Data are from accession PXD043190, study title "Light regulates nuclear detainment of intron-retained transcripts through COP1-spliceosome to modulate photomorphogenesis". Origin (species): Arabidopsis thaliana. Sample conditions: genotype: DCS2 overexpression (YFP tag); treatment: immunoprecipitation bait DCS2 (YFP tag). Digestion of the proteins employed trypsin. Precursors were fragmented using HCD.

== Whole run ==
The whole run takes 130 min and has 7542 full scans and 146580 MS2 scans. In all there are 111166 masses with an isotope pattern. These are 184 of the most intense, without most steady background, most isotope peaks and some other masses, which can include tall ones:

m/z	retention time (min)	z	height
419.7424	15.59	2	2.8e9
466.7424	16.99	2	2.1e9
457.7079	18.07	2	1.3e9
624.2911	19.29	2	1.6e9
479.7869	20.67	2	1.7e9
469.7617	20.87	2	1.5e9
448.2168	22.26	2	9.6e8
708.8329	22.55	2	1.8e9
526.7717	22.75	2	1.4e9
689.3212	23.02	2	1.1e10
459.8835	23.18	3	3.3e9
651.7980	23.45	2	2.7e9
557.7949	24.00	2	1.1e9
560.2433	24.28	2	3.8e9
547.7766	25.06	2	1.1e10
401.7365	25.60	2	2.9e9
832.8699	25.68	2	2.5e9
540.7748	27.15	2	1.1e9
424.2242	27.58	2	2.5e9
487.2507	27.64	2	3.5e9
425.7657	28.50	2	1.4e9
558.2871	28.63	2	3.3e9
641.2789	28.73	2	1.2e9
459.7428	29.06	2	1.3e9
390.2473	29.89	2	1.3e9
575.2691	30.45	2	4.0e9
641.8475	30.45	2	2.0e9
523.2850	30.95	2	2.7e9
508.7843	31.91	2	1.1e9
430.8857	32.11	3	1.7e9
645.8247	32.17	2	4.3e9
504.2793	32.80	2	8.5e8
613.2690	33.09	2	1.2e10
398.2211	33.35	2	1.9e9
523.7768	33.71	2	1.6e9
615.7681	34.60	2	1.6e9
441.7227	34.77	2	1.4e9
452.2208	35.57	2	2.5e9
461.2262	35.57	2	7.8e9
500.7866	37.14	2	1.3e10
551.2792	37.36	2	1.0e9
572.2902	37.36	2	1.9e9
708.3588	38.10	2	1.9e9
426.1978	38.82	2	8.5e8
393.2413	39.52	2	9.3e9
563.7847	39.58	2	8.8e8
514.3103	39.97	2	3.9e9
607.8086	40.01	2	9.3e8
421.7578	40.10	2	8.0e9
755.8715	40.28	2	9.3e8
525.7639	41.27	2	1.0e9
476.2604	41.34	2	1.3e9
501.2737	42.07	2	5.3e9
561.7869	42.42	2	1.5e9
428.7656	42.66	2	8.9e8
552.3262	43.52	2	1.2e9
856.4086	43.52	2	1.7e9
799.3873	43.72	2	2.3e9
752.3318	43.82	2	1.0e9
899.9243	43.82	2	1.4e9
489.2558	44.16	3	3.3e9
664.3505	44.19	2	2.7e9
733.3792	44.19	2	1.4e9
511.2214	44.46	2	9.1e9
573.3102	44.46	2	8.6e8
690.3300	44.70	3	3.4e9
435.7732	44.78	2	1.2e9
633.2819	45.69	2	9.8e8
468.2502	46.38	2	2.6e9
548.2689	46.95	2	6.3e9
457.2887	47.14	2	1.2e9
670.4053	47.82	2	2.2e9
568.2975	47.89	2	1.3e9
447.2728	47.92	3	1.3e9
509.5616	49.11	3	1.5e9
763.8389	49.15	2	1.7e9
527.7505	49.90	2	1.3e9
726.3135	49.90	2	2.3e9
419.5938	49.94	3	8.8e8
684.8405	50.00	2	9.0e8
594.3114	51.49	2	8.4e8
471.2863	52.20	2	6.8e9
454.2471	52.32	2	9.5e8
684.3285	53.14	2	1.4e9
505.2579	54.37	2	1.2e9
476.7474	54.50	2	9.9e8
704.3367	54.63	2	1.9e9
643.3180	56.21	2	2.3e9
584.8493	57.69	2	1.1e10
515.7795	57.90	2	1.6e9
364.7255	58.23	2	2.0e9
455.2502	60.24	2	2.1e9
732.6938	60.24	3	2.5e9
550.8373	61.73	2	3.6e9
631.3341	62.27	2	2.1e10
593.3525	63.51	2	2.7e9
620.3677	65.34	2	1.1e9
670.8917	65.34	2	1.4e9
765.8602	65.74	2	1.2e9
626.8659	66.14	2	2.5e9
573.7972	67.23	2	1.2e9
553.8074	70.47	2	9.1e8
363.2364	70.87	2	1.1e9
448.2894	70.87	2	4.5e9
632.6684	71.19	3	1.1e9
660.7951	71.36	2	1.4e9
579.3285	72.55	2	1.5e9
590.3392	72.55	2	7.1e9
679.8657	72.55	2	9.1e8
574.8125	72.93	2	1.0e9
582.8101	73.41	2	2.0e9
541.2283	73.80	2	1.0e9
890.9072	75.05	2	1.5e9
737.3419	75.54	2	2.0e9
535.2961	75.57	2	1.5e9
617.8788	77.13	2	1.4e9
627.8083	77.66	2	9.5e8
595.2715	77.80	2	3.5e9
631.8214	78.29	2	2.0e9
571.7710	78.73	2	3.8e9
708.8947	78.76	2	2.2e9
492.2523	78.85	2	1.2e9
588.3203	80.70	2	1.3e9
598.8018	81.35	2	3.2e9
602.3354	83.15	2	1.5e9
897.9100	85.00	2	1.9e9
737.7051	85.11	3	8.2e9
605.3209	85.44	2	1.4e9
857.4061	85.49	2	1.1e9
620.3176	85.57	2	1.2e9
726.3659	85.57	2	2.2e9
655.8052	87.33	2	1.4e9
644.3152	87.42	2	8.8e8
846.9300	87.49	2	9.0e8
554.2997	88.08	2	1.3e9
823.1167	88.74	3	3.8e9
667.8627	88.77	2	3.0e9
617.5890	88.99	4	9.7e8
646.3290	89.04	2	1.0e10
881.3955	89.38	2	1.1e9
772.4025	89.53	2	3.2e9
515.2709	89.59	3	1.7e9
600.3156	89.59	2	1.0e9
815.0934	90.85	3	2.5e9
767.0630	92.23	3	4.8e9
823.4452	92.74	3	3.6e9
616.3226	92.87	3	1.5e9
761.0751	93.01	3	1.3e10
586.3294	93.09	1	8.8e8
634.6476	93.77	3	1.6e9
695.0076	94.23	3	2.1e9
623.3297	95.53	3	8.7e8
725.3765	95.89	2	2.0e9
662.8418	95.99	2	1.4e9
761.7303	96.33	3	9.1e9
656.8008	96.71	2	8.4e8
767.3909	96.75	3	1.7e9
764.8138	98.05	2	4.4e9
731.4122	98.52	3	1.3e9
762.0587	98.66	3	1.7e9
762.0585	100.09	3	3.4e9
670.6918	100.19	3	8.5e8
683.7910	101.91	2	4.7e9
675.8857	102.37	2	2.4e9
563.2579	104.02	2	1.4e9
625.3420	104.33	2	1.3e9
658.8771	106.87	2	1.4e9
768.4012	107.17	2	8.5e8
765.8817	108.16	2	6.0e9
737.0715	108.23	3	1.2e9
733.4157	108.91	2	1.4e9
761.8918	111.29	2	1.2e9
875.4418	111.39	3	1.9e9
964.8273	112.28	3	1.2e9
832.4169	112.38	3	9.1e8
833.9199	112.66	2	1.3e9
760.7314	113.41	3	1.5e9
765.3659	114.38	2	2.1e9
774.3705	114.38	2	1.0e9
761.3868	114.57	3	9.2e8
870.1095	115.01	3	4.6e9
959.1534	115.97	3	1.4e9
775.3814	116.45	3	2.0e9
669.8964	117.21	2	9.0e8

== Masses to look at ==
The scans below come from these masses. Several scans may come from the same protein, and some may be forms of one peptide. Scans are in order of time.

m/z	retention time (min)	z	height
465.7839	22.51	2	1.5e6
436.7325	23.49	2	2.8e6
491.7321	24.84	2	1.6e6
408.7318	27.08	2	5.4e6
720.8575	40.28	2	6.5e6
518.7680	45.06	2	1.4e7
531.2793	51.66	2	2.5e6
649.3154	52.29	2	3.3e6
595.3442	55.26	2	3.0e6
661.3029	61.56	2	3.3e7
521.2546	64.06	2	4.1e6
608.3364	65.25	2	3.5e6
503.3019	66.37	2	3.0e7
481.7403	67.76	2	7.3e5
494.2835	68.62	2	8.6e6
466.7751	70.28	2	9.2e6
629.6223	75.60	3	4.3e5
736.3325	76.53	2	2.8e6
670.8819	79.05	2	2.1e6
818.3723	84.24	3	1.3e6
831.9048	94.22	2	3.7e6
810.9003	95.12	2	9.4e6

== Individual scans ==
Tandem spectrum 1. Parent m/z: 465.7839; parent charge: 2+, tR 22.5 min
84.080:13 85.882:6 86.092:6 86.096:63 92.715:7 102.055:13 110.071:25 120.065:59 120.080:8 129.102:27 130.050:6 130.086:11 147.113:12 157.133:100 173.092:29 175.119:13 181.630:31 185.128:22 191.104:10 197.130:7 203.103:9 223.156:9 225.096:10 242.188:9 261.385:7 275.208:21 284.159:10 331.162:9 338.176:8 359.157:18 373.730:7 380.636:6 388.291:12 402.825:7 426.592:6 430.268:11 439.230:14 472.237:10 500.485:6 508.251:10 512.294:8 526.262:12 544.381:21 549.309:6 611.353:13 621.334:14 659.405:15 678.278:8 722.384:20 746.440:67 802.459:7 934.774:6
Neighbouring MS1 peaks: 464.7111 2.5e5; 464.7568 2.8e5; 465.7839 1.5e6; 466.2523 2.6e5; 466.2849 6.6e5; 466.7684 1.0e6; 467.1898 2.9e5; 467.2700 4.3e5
What it could be: {"ALSDGVIKK": "98%"}
Peak labels: immonium K-NH3 at 84.080; immonium L/I at 86.096; y1-H2O at 129.102; y1-NH3 at 130.086; y1 at 147.113; a2 at 157.133; b2 at 185.128; int. IK at 242.188; y2 at 275.208; int. SDGV at 359.157; y3 at 388.291; y8^2+ at 430.268; y5 at 544.381; y6 at 659.405; y7 at 746.440

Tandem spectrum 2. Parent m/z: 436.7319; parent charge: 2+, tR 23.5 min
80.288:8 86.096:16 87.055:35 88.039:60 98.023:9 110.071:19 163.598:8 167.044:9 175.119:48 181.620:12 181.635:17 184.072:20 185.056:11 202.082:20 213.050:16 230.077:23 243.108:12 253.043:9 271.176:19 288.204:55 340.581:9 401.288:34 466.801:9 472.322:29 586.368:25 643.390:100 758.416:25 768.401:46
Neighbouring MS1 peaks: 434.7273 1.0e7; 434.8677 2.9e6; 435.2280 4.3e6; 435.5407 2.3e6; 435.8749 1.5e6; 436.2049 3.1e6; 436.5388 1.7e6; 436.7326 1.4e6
What it could be: {"NDGNAILR": "99%"}
Peak labels: immonium L/I at 86.096; a1 at 87.055; immonium D at 88.039; y1 at 175.119; a2 at 202.082; b2-NH3 at 213.050; b2 at 230.077; int. GNA at 243.108; y2-NH3 at 271.176; y2 at 288.204; y3 at 401.288; y4 at 472.322; y5 at 586.368; y6 at 643.390; y7 at 758.416

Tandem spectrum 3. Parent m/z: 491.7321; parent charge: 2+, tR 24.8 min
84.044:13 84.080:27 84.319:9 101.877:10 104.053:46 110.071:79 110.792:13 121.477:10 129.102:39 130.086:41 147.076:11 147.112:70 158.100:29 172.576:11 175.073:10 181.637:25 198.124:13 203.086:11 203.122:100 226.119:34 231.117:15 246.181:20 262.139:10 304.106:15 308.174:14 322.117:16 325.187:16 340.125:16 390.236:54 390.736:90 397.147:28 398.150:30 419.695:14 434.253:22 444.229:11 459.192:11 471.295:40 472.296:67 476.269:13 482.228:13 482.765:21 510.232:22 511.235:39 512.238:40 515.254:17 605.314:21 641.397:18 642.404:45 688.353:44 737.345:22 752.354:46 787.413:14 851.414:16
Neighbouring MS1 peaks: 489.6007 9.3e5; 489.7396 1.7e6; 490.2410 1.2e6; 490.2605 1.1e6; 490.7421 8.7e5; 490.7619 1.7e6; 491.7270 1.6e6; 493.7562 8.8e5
What it could be: {"MVM(+15.99)ETIDK": "99%"}
Peak labels: immonium E-H2O at 84.044; immonium K-NH3 at 84.080; immonium M at 104.053; y1-H2O at 129.102; y1-NH3 at 130.086; y1 at 147.112; a2 at 203.122; b2 at 231.117; y2 at 262.139; y4 at 476.269; y5 at 605.314; y6-CH4SO at 688.353; y6 at 752.354; y7-CH4SO at 787.413; y7 at 851.414
Further peaks fit a co-eluting peptide: DSHGIPQVK/2 at m/z 490.76, with y2 at 246.181; b3 at 340.125; b4 at 397.147; y4 at 471.295; b5 at 510.232; y6 at 641.397

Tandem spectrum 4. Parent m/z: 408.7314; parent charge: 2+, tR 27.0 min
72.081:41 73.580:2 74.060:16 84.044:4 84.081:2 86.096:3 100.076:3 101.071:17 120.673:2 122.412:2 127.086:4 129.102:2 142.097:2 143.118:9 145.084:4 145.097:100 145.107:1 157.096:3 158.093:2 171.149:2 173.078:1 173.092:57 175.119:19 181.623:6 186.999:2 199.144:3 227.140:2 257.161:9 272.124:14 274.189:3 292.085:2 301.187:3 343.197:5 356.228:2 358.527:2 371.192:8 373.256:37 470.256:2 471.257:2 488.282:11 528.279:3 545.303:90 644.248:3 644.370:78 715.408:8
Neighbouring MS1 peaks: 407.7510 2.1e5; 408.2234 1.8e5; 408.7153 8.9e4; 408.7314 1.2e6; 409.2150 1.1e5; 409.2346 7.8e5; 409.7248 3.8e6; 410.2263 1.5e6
What it could be: {"TAVGDVVR": "99%"}
Peak labels: immonium V at 72.081; a1 at 74.060; int. VG-CO at 129.102; a2 at 145.097; int. VG at 157.096; y1-NH3 at 158.093; int. VV-CO at 171.149; b2 at 173.092; y1 at 175.119; int. VV at 199.144; y2-NH3 at 257.161; int. VGD at 272.124; y2 at 274.189; y3-NH3 at 356.228; int. VGDV at 371.192; y3 at 373.256; y4-NH3 at 471.257; y4 at 488.282; y5-NH3 at 528.279; y5 at 545.303; y6 at 644.370; y7 at 715.408

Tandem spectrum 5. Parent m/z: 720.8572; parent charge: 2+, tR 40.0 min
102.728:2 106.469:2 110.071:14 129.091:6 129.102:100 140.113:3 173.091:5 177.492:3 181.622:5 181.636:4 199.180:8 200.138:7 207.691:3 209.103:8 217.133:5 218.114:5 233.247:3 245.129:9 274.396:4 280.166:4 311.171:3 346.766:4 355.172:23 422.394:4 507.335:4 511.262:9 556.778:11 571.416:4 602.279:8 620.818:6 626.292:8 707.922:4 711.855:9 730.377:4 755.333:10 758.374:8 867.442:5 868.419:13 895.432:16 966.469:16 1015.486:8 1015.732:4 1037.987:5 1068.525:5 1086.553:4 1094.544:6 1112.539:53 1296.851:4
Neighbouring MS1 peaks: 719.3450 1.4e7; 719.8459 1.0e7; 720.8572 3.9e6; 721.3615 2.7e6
What it could be: {"EAKPFIEDGVHAQ": "99%"}
Peak labels: immonium H at 110.071; a2 at 173.091; int. AK at 200.138; int. HA at 209.103; int. PF-CO at 217.133; y2 at 218.114; int. PF at 245.129; b3-H2O at 311.171; y3 at 355.172; y5 at 511.262; y10^2+ at 556.778; int. PFIED at 602.279; y11^2+ at 620.818; y6 at 626.292; precursor-H2O^2+ at 711.855; y7 at 755.333; y8 at 868.419; y9 at 1015.486; b10-H2O at 1068.525; b10 at 1086.553; y10-H2O at 1094.544; y10 at 1112.539

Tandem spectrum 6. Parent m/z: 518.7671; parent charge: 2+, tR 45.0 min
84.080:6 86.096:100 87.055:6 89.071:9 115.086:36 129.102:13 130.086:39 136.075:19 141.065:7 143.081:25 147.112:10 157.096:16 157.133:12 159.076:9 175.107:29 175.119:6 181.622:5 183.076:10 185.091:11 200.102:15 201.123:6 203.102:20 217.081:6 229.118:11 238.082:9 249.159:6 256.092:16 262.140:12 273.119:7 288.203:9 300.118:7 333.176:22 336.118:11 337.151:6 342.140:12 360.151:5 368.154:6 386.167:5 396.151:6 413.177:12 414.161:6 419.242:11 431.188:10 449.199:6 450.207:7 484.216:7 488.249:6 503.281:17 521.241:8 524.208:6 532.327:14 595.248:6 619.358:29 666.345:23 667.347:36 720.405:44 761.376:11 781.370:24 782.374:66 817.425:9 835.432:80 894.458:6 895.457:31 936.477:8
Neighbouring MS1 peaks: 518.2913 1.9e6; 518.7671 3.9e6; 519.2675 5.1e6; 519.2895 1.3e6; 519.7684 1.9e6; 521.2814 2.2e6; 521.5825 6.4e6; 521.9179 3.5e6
What it could be: {"AAIDYGIADK": "99%"}
Peak labels: immonium K-NH3 at 84.080; immonium L/I at 86.096; a2 at 115.086; y1-H2O at 129.102; y1-NH3 at 130.086; immonium Y at 136.075; b2 at 143.081; y1 at 147.112; y2 at 262.140; y3 at 333.176; int. DYG at 336.118; int. IDYG at 449.199; y5 at 503.281; y6 at 666.345; y7 at 781.370; y8 at 894.458

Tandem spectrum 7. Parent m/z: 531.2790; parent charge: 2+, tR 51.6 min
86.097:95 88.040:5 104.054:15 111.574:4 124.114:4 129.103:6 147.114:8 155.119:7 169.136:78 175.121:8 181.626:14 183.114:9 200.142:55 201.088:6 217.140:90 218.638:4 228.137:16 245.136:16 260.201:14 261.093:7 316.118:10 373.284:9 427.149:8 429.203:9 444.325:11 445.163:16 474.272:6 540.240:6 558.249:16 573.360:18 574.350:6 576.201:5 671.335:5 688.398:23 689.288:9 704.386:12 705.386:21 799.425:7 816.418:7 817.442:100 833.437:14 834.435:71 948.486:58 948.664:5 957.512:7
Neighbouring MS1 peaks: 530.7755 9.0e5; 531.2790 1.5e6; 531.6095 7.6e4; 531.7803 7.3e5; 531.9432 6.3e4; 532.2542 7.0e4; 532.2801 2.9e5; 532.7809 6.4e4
What it could be: {"IMEDEAIIK": "99%"}
Peak labels: immonium L/I at 86.097; immonium D at 88.040; immonium M at 104.054; y1-H2O at 129.103; y1 at 147.114; int. EA at 201.088; a2 at 217.140; b2 at 245.136; y2 at 260.201; int. ME at 261.093; int. DEA at 316.118; y3 at 373.284; int. DEAI at 429.203; y4 at 444.325; int. EDEA at 445.163; y6 at 688.398; b6 at 689.288; y7-H2O at 799.425; y7 at 817.442; y8 at 948.486

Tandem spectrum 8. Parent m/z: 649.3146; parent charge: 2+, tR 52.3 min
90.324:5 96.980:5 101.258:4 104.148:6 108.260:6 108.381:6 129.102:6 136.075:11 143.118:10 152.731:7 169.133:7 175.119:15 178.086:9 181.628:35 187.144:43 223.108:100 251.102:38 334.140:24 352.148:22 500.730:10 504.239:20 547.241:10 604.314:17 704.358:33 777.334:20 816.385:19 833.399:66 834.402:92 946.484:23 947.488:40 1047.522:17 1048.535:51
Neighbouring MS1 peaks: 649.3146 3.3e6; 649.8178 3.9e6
What it could be: {"SYTIETVEAER": "99%"}
Peak labels: immonium Y at 136.075; y1 at 175.119; a2 at 223.108; b2 at 251.102; b3-H2O at 334.140; b3 at 352.148; y4 at 504.239; y6 at 704.358; y7 at 833.399; y8 at 946.484; y9 at 1047.522

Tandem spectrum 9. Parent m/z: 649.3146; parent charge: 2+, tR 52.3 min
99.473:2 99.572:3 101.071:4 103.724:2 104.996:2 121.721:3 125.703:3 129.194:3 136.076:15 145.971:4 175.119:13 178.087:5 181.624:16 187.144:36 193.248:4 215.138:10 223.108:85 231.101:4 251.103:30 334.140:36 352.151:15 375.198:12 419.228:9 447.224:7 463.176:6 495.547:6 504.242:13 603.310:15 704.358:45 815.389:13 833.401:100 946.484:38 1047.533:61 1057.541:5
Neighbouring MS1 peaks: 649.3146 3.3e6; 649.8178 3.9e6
The same precursor as scan 8 and at about the same time. The peaks in common include scan 8's b2, b3, y1, y4, y6, y7, y8 and y9.
What it could be: {"SYTIETVEAER": "99%"}
Peak labels: immonium Y at 136.076; y1 at 175.119; int. TI-CO at 187.144; int. TI at 215.138; a2 at 223.108; b2 at 251.103; b3-H2O at 334.140; b3 at 352.151; y3 at 375.198; b4-H2O at 447.224; y4 at 504.242; y5 at 603.310; y6 at 704.358; y7-H2O at 815.389; y7 at 833.401; y8 at 946.484; y9 at 1047.533

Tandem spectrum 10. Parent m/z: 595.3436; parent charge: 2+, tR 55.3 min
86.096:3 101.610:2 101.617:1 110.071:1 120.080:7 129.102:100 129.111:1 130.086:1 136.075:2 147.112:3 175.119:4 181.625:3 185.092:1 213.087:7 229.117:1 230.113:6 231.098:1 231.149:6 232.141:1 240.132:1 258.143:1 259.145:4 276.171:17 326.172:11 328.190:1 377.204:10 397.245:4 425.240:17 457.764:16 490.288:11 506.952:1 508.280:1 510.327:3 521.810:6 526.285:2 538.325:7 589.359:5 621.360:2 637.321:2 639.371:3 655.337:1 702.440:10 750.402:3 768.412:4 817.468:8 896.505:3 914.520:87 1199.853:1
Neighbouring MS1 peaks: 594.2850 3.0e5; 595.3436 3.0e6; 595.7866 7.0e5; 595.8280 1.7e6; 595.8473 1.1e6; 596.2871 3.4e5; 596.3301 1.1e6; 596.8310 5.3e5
What it could be: {"FKPDLVITEK": "99%"}
Peak labels: immonium L/I at 86.096; immonium F at 120.080; y1-H2O at 129.102; y1-NH3 at 130.086; y1 at 147.112; int. PD-CO at 185.092; int. PD at 213.087; int. DL at 229.117; int. TE at 231.098; y2-H2O at 258.143; b2-NH3 at 259.145; b2 at 276.171; int. PDL at 326.172; y3 at 377.204; int. PDLV at 425.240; b8^2+ at 457.764; y4 at 490.288; y9^2+ at 521.810; int. PDLVI at 538.325; y5 at 589.359; int. PDLVIT at 639.371; y6 at 702.440; y7 at 817.468; y8-H2O at 896.505

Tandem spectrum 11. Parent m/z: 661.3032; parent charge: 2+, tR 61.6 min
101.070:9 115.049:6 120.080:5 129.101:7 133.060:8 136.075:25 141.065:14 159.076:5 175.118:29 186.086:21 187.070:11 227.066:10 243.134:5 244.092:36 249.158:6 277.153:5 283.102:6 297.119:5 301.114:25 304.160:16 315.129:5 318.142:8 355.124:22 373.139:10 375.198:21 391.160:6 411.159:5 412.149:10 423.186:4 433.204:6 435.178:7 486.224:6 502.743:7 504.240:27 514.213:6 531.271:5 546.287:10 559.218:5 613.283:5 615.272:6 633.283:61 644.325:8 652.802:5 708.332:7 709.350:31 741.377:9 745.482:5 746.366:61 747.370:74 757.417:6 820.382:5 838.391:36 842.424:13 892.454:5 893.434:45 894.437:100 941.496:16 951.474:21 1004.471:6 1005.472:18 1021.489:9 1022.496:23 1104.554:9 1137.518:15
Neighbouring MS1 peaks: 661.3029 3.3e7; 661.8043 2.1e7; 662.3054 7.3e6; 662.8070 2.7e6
What it could be: {"GGADQFIEEAER": "99%"}
Peak labels: immonium Q at 101.070; b2 at 115.049; immonium F at 120.080; y1 at 175.118; b3 at 186.086; int. GAD at 244.092; b4-H2O at 283.102; b4 at 301.114; y2 at 304.160; int. ADQ at 315.129; y3 at 375.198; int. DQF at 391.160; b5-H2O at 411.159; b5-NH3 at 412.149; y4 at 504.240; b6-NH3 at 559.218; y5-H2O at 615.272; y5 at 633.283; y6 at 746.366; y7 at 893.434; y8-NH3 at 1004.471; y8 at 1021.489

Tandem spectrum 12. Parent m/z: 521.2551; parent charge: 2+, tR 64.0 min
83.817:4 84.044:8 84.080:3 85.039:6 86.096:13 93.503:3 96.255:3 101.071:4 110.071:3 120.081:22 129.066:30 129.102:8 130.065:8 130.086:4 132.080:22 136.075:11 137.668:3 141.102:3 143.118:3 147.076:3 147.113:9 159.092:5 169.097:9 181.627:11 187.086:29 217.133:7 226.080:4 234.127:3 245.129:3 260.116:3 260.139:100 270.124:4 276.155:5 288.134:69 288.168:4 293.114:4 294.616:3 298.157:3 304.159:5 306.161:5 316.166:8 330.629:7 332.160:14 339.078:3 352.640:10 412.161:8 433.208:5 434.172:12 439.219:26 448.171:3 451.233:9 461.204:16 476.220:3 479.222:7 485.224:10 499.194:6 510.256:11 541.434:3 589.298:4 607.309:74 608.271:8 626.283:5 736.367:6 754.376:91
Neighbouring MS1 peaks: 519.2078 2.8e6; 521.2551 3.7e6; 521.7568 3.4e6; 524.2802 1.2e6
What it could be: {"TWFPAYEK": "99%"}
Peak labels: immonium E-H2O at 84.044; immonium K-NH3 at 84.080; immonium F at 120.081; y1-H2O at 129.102; y1-NH3 at 130.086; immonium Y at 136.075; int. PA-CO at 141.102; y1 at 147.113; immonium W at 159.092; int. PA at 169.097; int. FP-CO at 217.133; int. FP at 245.129; a2 at 260.139; b2-H2O at 270.124; y2 at 276.155; b2 at 288.134; int. YE at 293.114; y5^2+ at 304.159; int. FPA at 316.166; int. PAY at 332.160; y3 at 439.219; int. PAYE at 461.204; y4 at 510.256; y5-H2O at 589.298; y5 at 607.309; y6-H2O at 736.367; y6 at 754.376

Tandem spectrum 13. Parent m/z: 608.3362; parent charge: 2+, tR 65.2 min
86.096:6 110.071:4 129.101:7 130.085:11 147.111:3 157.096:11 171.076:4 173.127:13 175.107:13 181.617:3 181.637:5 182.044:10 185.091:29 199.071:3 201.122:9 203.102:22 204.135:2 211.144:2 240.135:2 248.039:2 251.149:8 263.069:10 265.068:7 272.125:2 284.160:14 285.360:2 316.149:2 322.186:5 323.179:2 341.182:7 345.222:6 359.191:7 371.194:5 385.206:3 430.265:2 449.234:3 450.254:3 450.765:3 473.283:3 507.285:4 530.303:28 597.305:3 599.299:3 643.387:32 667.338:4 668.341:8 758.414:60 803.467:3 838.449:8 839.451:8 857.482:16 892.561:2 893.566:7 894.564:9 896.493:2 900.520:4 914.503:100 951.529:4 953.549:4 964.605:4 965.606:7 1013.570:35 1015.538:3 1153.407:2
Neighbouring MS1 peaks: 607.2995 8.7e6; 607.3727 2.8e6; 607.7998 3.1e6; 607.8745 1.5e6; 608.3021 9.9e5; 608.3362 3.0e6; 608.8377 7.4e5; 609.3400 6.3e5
What it could be: {"TTVGVDLGQGLR": "99%"}
Peak labels: immonium L/I at 86.096; int. VG-CO at 129.101; int. VG at 157.096; int. TV-CO at 173.127; a2 at 175.107; b2-H2O at 185.091; int. TV at 201.122; b2 at 203.102; int. GVD at 272.125; b3-H2O at 284.160; b4-H2O at 341.182; y3 at 345.222; b4 at 359.191; y7-NH3^2+ at 371.194; int. GVDL at 385.206; y4 at 473.283; y10^2+ at 507.285; y5 at 530.303; y6 at 643.387; y7 at 758.414; y8 at 857.482; y9-H2O at 896.493; y9 at 914.503; y10 at 1013.570

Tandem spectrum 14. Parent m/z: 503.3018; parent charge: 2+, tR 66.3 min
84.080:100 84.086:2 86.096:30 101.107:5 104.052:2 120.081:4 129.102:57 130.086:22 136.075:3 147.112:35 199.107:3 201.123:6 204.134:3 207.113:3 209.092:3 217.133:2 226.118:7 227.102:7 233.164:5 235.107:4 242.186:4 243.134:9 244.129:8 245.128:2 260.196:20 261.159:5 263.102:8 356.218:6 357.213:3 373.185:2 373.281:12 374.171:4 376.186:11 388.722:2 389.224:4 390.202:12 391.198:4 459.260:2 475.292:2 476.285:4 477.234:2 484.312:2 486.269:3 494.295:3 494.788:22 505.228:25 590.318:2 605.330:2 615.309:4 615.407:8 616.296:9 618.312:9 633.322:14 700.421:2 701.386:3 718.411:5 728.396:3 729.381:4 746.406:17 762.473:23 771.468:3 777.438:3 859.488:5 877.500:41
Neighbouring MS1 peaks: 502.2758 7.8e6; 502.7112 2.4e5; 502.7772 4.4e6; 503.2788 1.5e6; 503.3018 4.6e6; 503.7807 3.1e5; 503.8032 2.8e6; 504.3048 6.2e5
What it could be: {"KDFIEILK": "99%"}
Peak labels: immonium K-NH3 at 84.080; immonium L/I at 86.096; a1 at 101.107; immonium F at 120.081; y1-H2O at 129.102; y1-NH3 at 130.086; y1 at 147.112; b2-H2O at 226.118; b2-NH3 at 227.102; int. FI-CO at 233.164; int. DF-CO at 235.107; y2-H2O at 242.186; int. IE at 243.134; b2 at 244.129; y2 at 260.196; int. FI at 261.159; int. DF at 263.102; int. IEI at 356.218; b3-H2O at 373.185; y3 at 373.281; b3-NH3 at 374.171; int. DFI at 376.186; int. FIE at 390.202; b3 at 391.198; y4-H2O at 484.312; b4-H2O at 486.269; precursor-H2O^2+ at 494.295; precursor-NH3^2+ at 494.788; int. DFIE at 505.228; a5 at 605.330; b5-H2O at 615.309; y5 at 615.407; b5-NH3 at 616.296; b5 at 633.322; a6 at 718.411; b6-H2O at 728.396; b6-NH3 at 729.381; b6 at 746.406; y6 at 762.473; b7 at 859.488; y7 at 877.500

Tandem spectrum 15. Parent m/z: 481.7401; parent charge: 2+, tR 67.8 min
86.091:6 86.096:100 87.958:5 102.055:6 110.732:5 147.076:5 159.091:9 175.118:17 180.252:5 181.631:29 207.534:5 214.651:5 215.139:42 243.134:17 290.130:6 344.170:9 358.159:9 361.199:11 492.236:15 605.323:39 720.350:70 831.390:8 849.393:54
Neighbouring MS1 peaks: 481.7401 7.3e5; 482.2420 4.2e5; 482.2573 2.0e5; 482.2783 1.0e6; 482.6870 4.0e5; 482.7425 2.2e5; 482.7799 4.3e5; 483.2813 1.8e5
What it could be: {"IEDLMWR": "99%"}
Peak labels: immonium L/I at 86.096; immonium E at 102.055; immonium W at 159.091; y1 at 175.118; a2 at 215.139; b2 at 243.134; y2-NH3 at 344.170; b3 at 358.159; y2 at 361.199; y3 at 492.236; y4 at 605.323; y5 at 720.350; y6-H2O at 831.390; y6 at 849.393

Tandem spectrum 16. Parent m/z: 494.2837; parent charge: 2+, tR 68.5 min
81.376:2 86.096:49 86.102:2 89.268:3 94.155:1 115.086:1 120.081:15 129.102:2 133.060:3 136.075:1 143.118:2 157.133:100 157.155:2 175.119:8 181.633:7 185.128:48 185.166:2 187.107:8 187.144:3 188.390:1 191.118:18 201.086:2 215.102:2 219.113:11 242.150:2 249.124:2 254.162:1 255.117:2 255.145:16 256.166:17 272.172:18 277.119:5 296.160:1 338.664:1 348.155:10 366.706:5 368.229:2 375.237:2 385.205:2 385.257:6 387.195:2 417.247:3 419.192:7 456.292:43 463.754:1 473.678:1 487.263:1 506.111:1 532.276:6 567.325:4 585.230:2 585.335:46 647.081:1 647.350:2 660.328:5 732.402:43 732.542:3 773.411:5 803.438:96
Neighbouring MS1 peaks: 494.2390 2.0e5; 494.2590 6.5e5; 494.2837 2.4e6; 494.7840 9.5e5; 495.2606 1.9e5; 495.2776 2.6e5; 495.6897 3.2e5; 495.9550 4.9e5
What it could be: {"AIAFEAIPR": "99%"}
Peak labels: immonium L/I at 86.096; immonium F at 120.081; a2 at 157.133; y1 at 175.119; b2 at 185.128; int. AF-CO at 191.118; int. EA at 201.086; int. AF at 219.113; int. FE-CO at 249.124; y2-H2O at 254.162; y2-NH3 at 255.145; b3 at 256.166; y2 at 272.172; int. FE at 277.119; int. AFE at 348.155; y6^2+ at 366.706; y3-NH3 at 368.229; y3 at 385.257; int. AFEA at 419.192; y4 at 456.292; b5 at 532.276; y5-H2O at 567.325; y5 at 585.335; y6 at 732.402; y7 at 803.438

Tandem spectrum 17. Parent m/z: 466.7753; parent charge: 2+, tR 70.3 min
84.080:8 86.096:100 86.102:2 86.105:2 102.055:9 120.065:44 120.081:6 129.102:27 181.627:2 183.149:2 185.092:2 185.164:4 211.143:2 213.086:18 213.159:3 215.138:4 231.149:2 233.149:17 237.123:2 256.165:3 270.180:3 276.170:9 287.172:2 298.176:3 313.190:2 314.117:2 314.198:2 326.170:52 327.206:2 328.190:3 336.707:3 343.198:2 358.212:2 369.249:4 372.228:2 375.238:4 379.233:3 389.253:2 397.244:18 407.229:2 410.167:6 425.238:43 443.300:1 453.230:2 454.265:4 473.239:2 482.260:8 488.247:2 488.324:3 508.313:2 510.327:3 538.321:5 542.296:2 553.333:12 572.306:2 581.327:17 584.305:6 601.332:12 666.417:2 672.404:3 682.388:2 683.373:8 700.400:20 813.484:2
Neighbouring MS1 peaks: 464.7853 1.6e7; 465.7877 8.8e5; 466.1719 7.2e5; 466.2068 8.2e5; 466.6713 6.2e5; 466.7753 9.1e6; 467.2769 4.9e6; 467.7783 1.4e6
Relative to scan 10, this peptide measures about 257.14 Da lighter. Shared peaks include scan 10's b2. Moved by the same mass: scan 10's y3 to 120.065 (y1 here), y4 to 233.149 (y2 here).
What it could be: {"FKPDLVIT": "98%"}
Peak labels: immonium K-NH3 at 84.080; immonium L/I at 86.096; y1-H2O at 102.055; y1 at 120.065; immonium F at 120.081; int. PD-CO at 185.092; int. LV-CO at 185.164; int. PD at 213.086; int. LV at 213.159; y2-H2O at 215.138; y2 at 233.149; b2 at 276.170; int. PDL at 326.170; int. PDLV at 425.238; int. KPDL at 454.265; b4 at 488.247; int. PDLVI at 538.321; b5-NH3 at 584.305; b5 at 601.332; a6 at 672.404; b6-H2O at 682.388; b6-NH3 at 683.373; b6 at 700.400; b7 at 813.484

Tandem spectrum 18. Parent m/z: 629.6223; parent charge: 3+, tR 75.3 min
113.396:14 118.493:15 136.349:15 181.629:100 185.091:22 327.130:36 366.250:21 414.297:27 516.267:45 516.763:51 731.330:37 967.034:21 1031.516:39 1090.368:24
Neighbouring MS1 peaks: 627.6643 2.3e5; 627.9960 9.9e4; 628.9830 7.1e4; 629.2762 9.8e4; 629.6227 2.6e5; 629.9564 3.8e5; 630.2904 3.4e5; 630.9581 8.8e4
What it could be: {"DPNVWEDPEEFKPER": "60%", "other": "40%"}
Peak labels: a2 at 185.091; b3 at 327.130; y8^2+ at 516.267; y11^2+ at 731.330; y8 at 1031.516

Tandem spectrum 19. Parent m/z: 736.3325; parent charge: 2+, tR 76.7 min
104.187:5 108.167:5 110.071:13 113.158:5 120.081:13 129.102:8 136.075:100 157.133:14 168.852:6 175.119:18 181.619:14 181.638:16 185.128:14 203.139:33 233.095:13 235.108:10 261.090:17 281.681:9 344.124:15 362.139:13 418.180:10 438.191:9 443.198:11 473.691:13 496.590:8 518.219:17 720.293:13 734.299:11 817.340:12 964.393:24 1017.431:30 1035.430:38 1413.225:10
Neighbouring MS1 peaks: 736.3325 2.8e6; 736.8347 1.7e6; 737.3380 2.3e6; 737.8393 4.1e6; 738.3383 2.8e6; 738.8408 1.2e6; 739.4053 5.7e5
What it could be: {"METVGSETEAYAIA": "99%"}
Peak labels: immonium Y at 136.075; y2-H2O at 185.128; y2 at 203.139; a2 at 233.095; int. AY at 235.108; b2 at 261.090; b3-H2O at 344.124; b3 at 362.139; b4-H2O at 443.198; b7 at 734.299; b8-H2O at 817.340; b9 at 964.393; b10-H2O at 1017.431; b10 at 1035.430

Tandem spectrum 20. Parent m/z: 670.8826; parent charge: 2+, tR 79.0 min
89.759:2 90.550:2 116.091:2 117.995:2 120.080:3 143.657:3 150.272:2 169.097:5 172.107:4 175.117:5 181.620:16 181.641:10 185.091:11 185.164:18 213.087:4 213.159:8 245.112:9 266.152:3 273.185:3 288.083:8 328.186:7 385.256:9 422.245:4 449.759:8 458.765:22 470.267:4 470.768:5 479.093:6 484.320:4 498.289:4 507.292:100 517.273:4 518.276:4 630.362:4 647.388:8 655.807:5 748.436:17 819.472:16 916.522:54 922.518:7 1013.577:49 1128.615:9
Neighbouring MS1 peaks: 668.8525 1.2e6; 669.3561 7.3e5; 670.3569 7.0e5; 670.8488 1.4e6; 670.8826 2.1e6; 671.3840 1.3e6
What it could be: {"VLDPPATYVPIR": "99%"}
Peak labels: int. PA at 169.097; y1 at 175.117; int. DP-CO at 185.091; a2 at 185.164; int. DP at 213.087; b2 at 213.159; int. PPA at 266.152; b3 at 328.186; y3 at 385.256; y8-H2O^2+ at 449.759; y8^2+ at 458.765; y4 at 484.320; y9-H2O^2+ at 498.289; y9^2+ at 507.292; y5-NH3 at 630.362; y5 at 647.388; y6 at 748.436; y7 at 819.472; y8 at 916.522; y9 at 1013.577

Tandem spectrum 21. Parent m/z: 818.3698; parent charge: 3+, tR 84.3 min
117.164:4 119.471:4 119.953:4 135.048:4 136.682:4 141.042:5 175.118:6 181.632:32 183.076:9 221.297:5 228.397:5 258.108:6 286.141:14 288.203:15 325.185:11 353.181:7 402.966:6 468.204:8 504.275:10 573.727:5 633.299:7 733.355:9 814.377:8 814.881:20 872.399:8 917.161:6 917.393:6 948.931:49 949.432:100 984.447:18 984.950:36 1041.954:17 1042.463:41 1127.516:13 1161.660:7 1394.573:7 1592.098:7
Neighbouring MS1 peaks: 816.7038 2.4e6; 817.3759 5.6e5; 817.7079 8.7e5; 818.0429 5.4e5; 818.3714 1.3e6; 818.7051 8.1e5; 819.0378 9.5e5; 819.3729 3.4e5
What it could be: {"EAGLDAPGDYYGGWERPDSELR": "90%"}
Peak labels: y1 at 175.118; b2-H2O at 183.076; b3 at 258.108; int. GLD at 286.141; y2 at 288.203; b4-H2O at 353.181; b5-H2O at 468.204; y4 at 504.275; y13^2+ at 814.377; y16^2+ at 948.931; y16^2+ iso1 at 949.432; y17^2+ at 984.447; y17^2+ iso1 at 984.950; y18^2+ at 1041.954

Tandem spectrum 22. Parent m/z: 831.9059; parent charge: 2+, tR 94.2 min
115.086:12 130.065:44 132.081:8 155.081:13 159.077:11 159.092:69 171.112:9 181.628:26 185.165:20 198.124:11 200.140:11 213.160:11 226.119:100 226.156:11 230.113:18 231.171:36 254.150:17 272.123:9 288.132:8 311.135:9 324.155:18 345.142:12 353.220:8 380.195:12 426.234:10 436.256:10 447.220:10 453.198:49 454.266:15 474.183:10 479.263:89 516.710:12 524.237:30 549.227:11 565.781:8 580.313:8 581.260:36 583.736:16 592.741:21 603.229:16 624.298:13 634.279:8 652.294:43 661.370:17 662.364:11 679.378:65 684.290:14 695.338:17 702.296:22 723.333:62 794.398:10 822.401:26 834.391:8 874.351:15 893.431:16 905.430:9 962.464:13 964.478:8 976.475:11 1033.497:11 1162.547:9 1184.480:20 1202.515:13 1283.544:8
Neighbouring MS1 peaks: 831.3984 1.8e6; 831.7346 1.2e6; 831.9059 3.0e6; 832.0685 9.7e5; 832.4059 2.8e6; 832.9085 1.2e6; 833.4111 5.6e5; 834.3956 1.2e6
What it could be: {"TQDEEVGDGTTSVIVL": "90%"}
Peak labels: y2-H2O at 213.160; b2 at 230.113; y2 at 231.171; b3 at 345.142; b4 at 474.183; b5 at 603.229; b6-H2O at 684.290; b6 at 702.296; b8 at 874.351

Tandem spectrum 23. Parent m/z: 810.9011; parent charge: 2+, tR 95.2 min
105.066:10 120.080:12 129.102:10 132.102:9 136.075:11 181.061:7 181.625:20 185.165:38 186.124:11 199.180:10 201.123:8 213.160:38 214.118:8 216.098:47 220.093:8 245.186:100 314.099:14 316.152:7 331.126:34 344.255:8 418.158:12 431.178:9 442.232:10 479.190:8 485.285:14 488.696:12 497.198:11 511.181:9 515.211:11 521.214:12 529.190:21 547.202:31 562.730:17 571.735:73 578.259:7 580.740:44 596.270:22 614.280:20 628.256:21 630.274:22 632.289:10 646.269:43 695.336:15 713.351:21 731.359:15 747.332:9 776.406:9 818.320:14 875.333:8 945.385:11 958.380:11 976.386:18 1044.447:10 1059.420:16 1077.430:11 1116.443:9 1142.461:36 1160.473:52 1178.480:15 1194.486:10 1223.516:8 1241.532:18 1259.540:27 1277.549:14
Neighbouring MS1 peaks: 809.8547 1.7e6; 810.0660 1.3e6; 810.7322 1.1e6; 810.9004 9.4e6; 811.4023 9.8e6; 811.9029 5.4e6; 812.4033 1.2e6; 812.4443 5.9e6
What it could be: {"SQDSEVGDGTTTVVLL": "99%"}
Peak labels: y1 at 132.102; int. VL-CO at 185.165; int. TV at 201.123; int. VL at 213.160; b2 at 216.098; y2 at 245.186; b3-NH3 at 314.099; int. SEV at 316.152; b3 at 331.126; y3 at 344.255; b4 at 418.158; int. DSEV at 431.178; b5-H2O at 529.190; b5 at 547.202; b6-H2O at 628.256; b6 at 646.269; b8 at 818.320; b9 at 875.333; b10-H2O at 958.380; b10 at 976.386; b11-H2O at 1059.420; b11 at 1077.430; b12-H2O at 1160.473; b12 at 1178.480; b13-H2O at 1259.540; b13 at 1277.549

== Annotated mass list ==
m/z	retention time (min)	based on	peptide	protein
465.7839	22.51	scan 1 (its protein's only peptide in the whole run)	ALSDGVIKK	At2g25520 (or a close relative) (rests on one peptide)
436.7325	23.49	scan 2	NDGNAILR	CCT3
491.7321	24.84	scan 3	MVM(+15.99)ETIDK	hypothetical protein (A0A654GF01)
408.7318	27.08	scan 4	TAVGDVVR	CCT7
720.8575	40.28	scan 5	EAKPFIEDGVHAQ	CCT7
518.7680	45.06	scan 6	AAIDYGIADK	CLPR1
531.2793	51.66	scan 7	IMEDEAIIK	F21J9.27 (Q9FYK3)
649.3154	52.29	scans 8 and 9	SYTIETVEAER	CSN6A (or a close relative)
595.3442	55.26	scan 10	FKPDLVITEK	CCT3
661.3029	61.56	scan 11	GGADQFIEEAER	CCT7
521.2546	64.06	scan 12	TWFPAYEK	GSTU19
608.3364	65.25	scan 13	TTVGVDLGQGLR	CCT3
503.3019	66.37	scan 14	KDFIEILK	GSTU19
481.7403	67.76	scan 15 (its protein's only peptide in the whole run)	IEDLMWR	PUB13 (rests on one peptide)
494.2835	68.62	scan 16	AIAFEAIPR	CCT3
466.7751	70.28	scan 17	FKPDLVIT	CCT3
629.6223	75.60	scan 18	DPNVWEDPEEFKPER (uncertain)	CYP705A22, if the peptide is right
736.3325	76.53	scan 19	METVGSETEAYAIA	CLPR1
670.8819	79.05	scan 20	VLDPPATYVPIR	hypothetical protein (A0A654GF01)
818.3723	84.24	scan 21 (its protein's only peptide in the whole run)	EAGLDAPGDYYGGWERPDSELR	Proline-tRNA ligase (DUF1680) (Q9LXU4) (rests on one peptide)
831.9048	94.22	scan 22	TQDEEVGDGTTSVIVL	CCT3
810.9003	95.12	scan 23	SQDSEVGDGTTTVVLL	CCT7

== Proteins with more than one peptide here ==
- Scans 2, 10, 13, 16, 17 and 22: 6 peptides of T-complex protein 1 subunit gamma (CCT3, Q84WV1). These scans cover residues 59-66, 84-99, 179-190, 285-294 and 441-449 of its 555 residues.
- Scans 3 and 20: 2 peptides of hypothetical protein (AN1_LOCUS26742, A0A654GF01). These scans cover residues 379-390 and 832-839 of its 1270 residues.
- Scans 4, 5, 11 and 23: 4 peptides of T-complex protein 1 subunit eta (CCT7, Q9SF16). These scans cover residues 33-40, 88-103, 110-122 and 379-390 of its 557 residues.
- Scans 6 and 19: 2 peptides of ATP-dependent Clp protease proteolytic subunit-related protein 1, chloroplastic (CLPR1, Q9XJ35). These scans cover residues 226-239 and 341-350 of its 387 residues.
- Scans 12 and 14: 2 peptides of Glutathione S-transferase U19 (GSTU19, Q9ZRW8). These scans cover residues 126-133 and 162-169 of its 219 residues.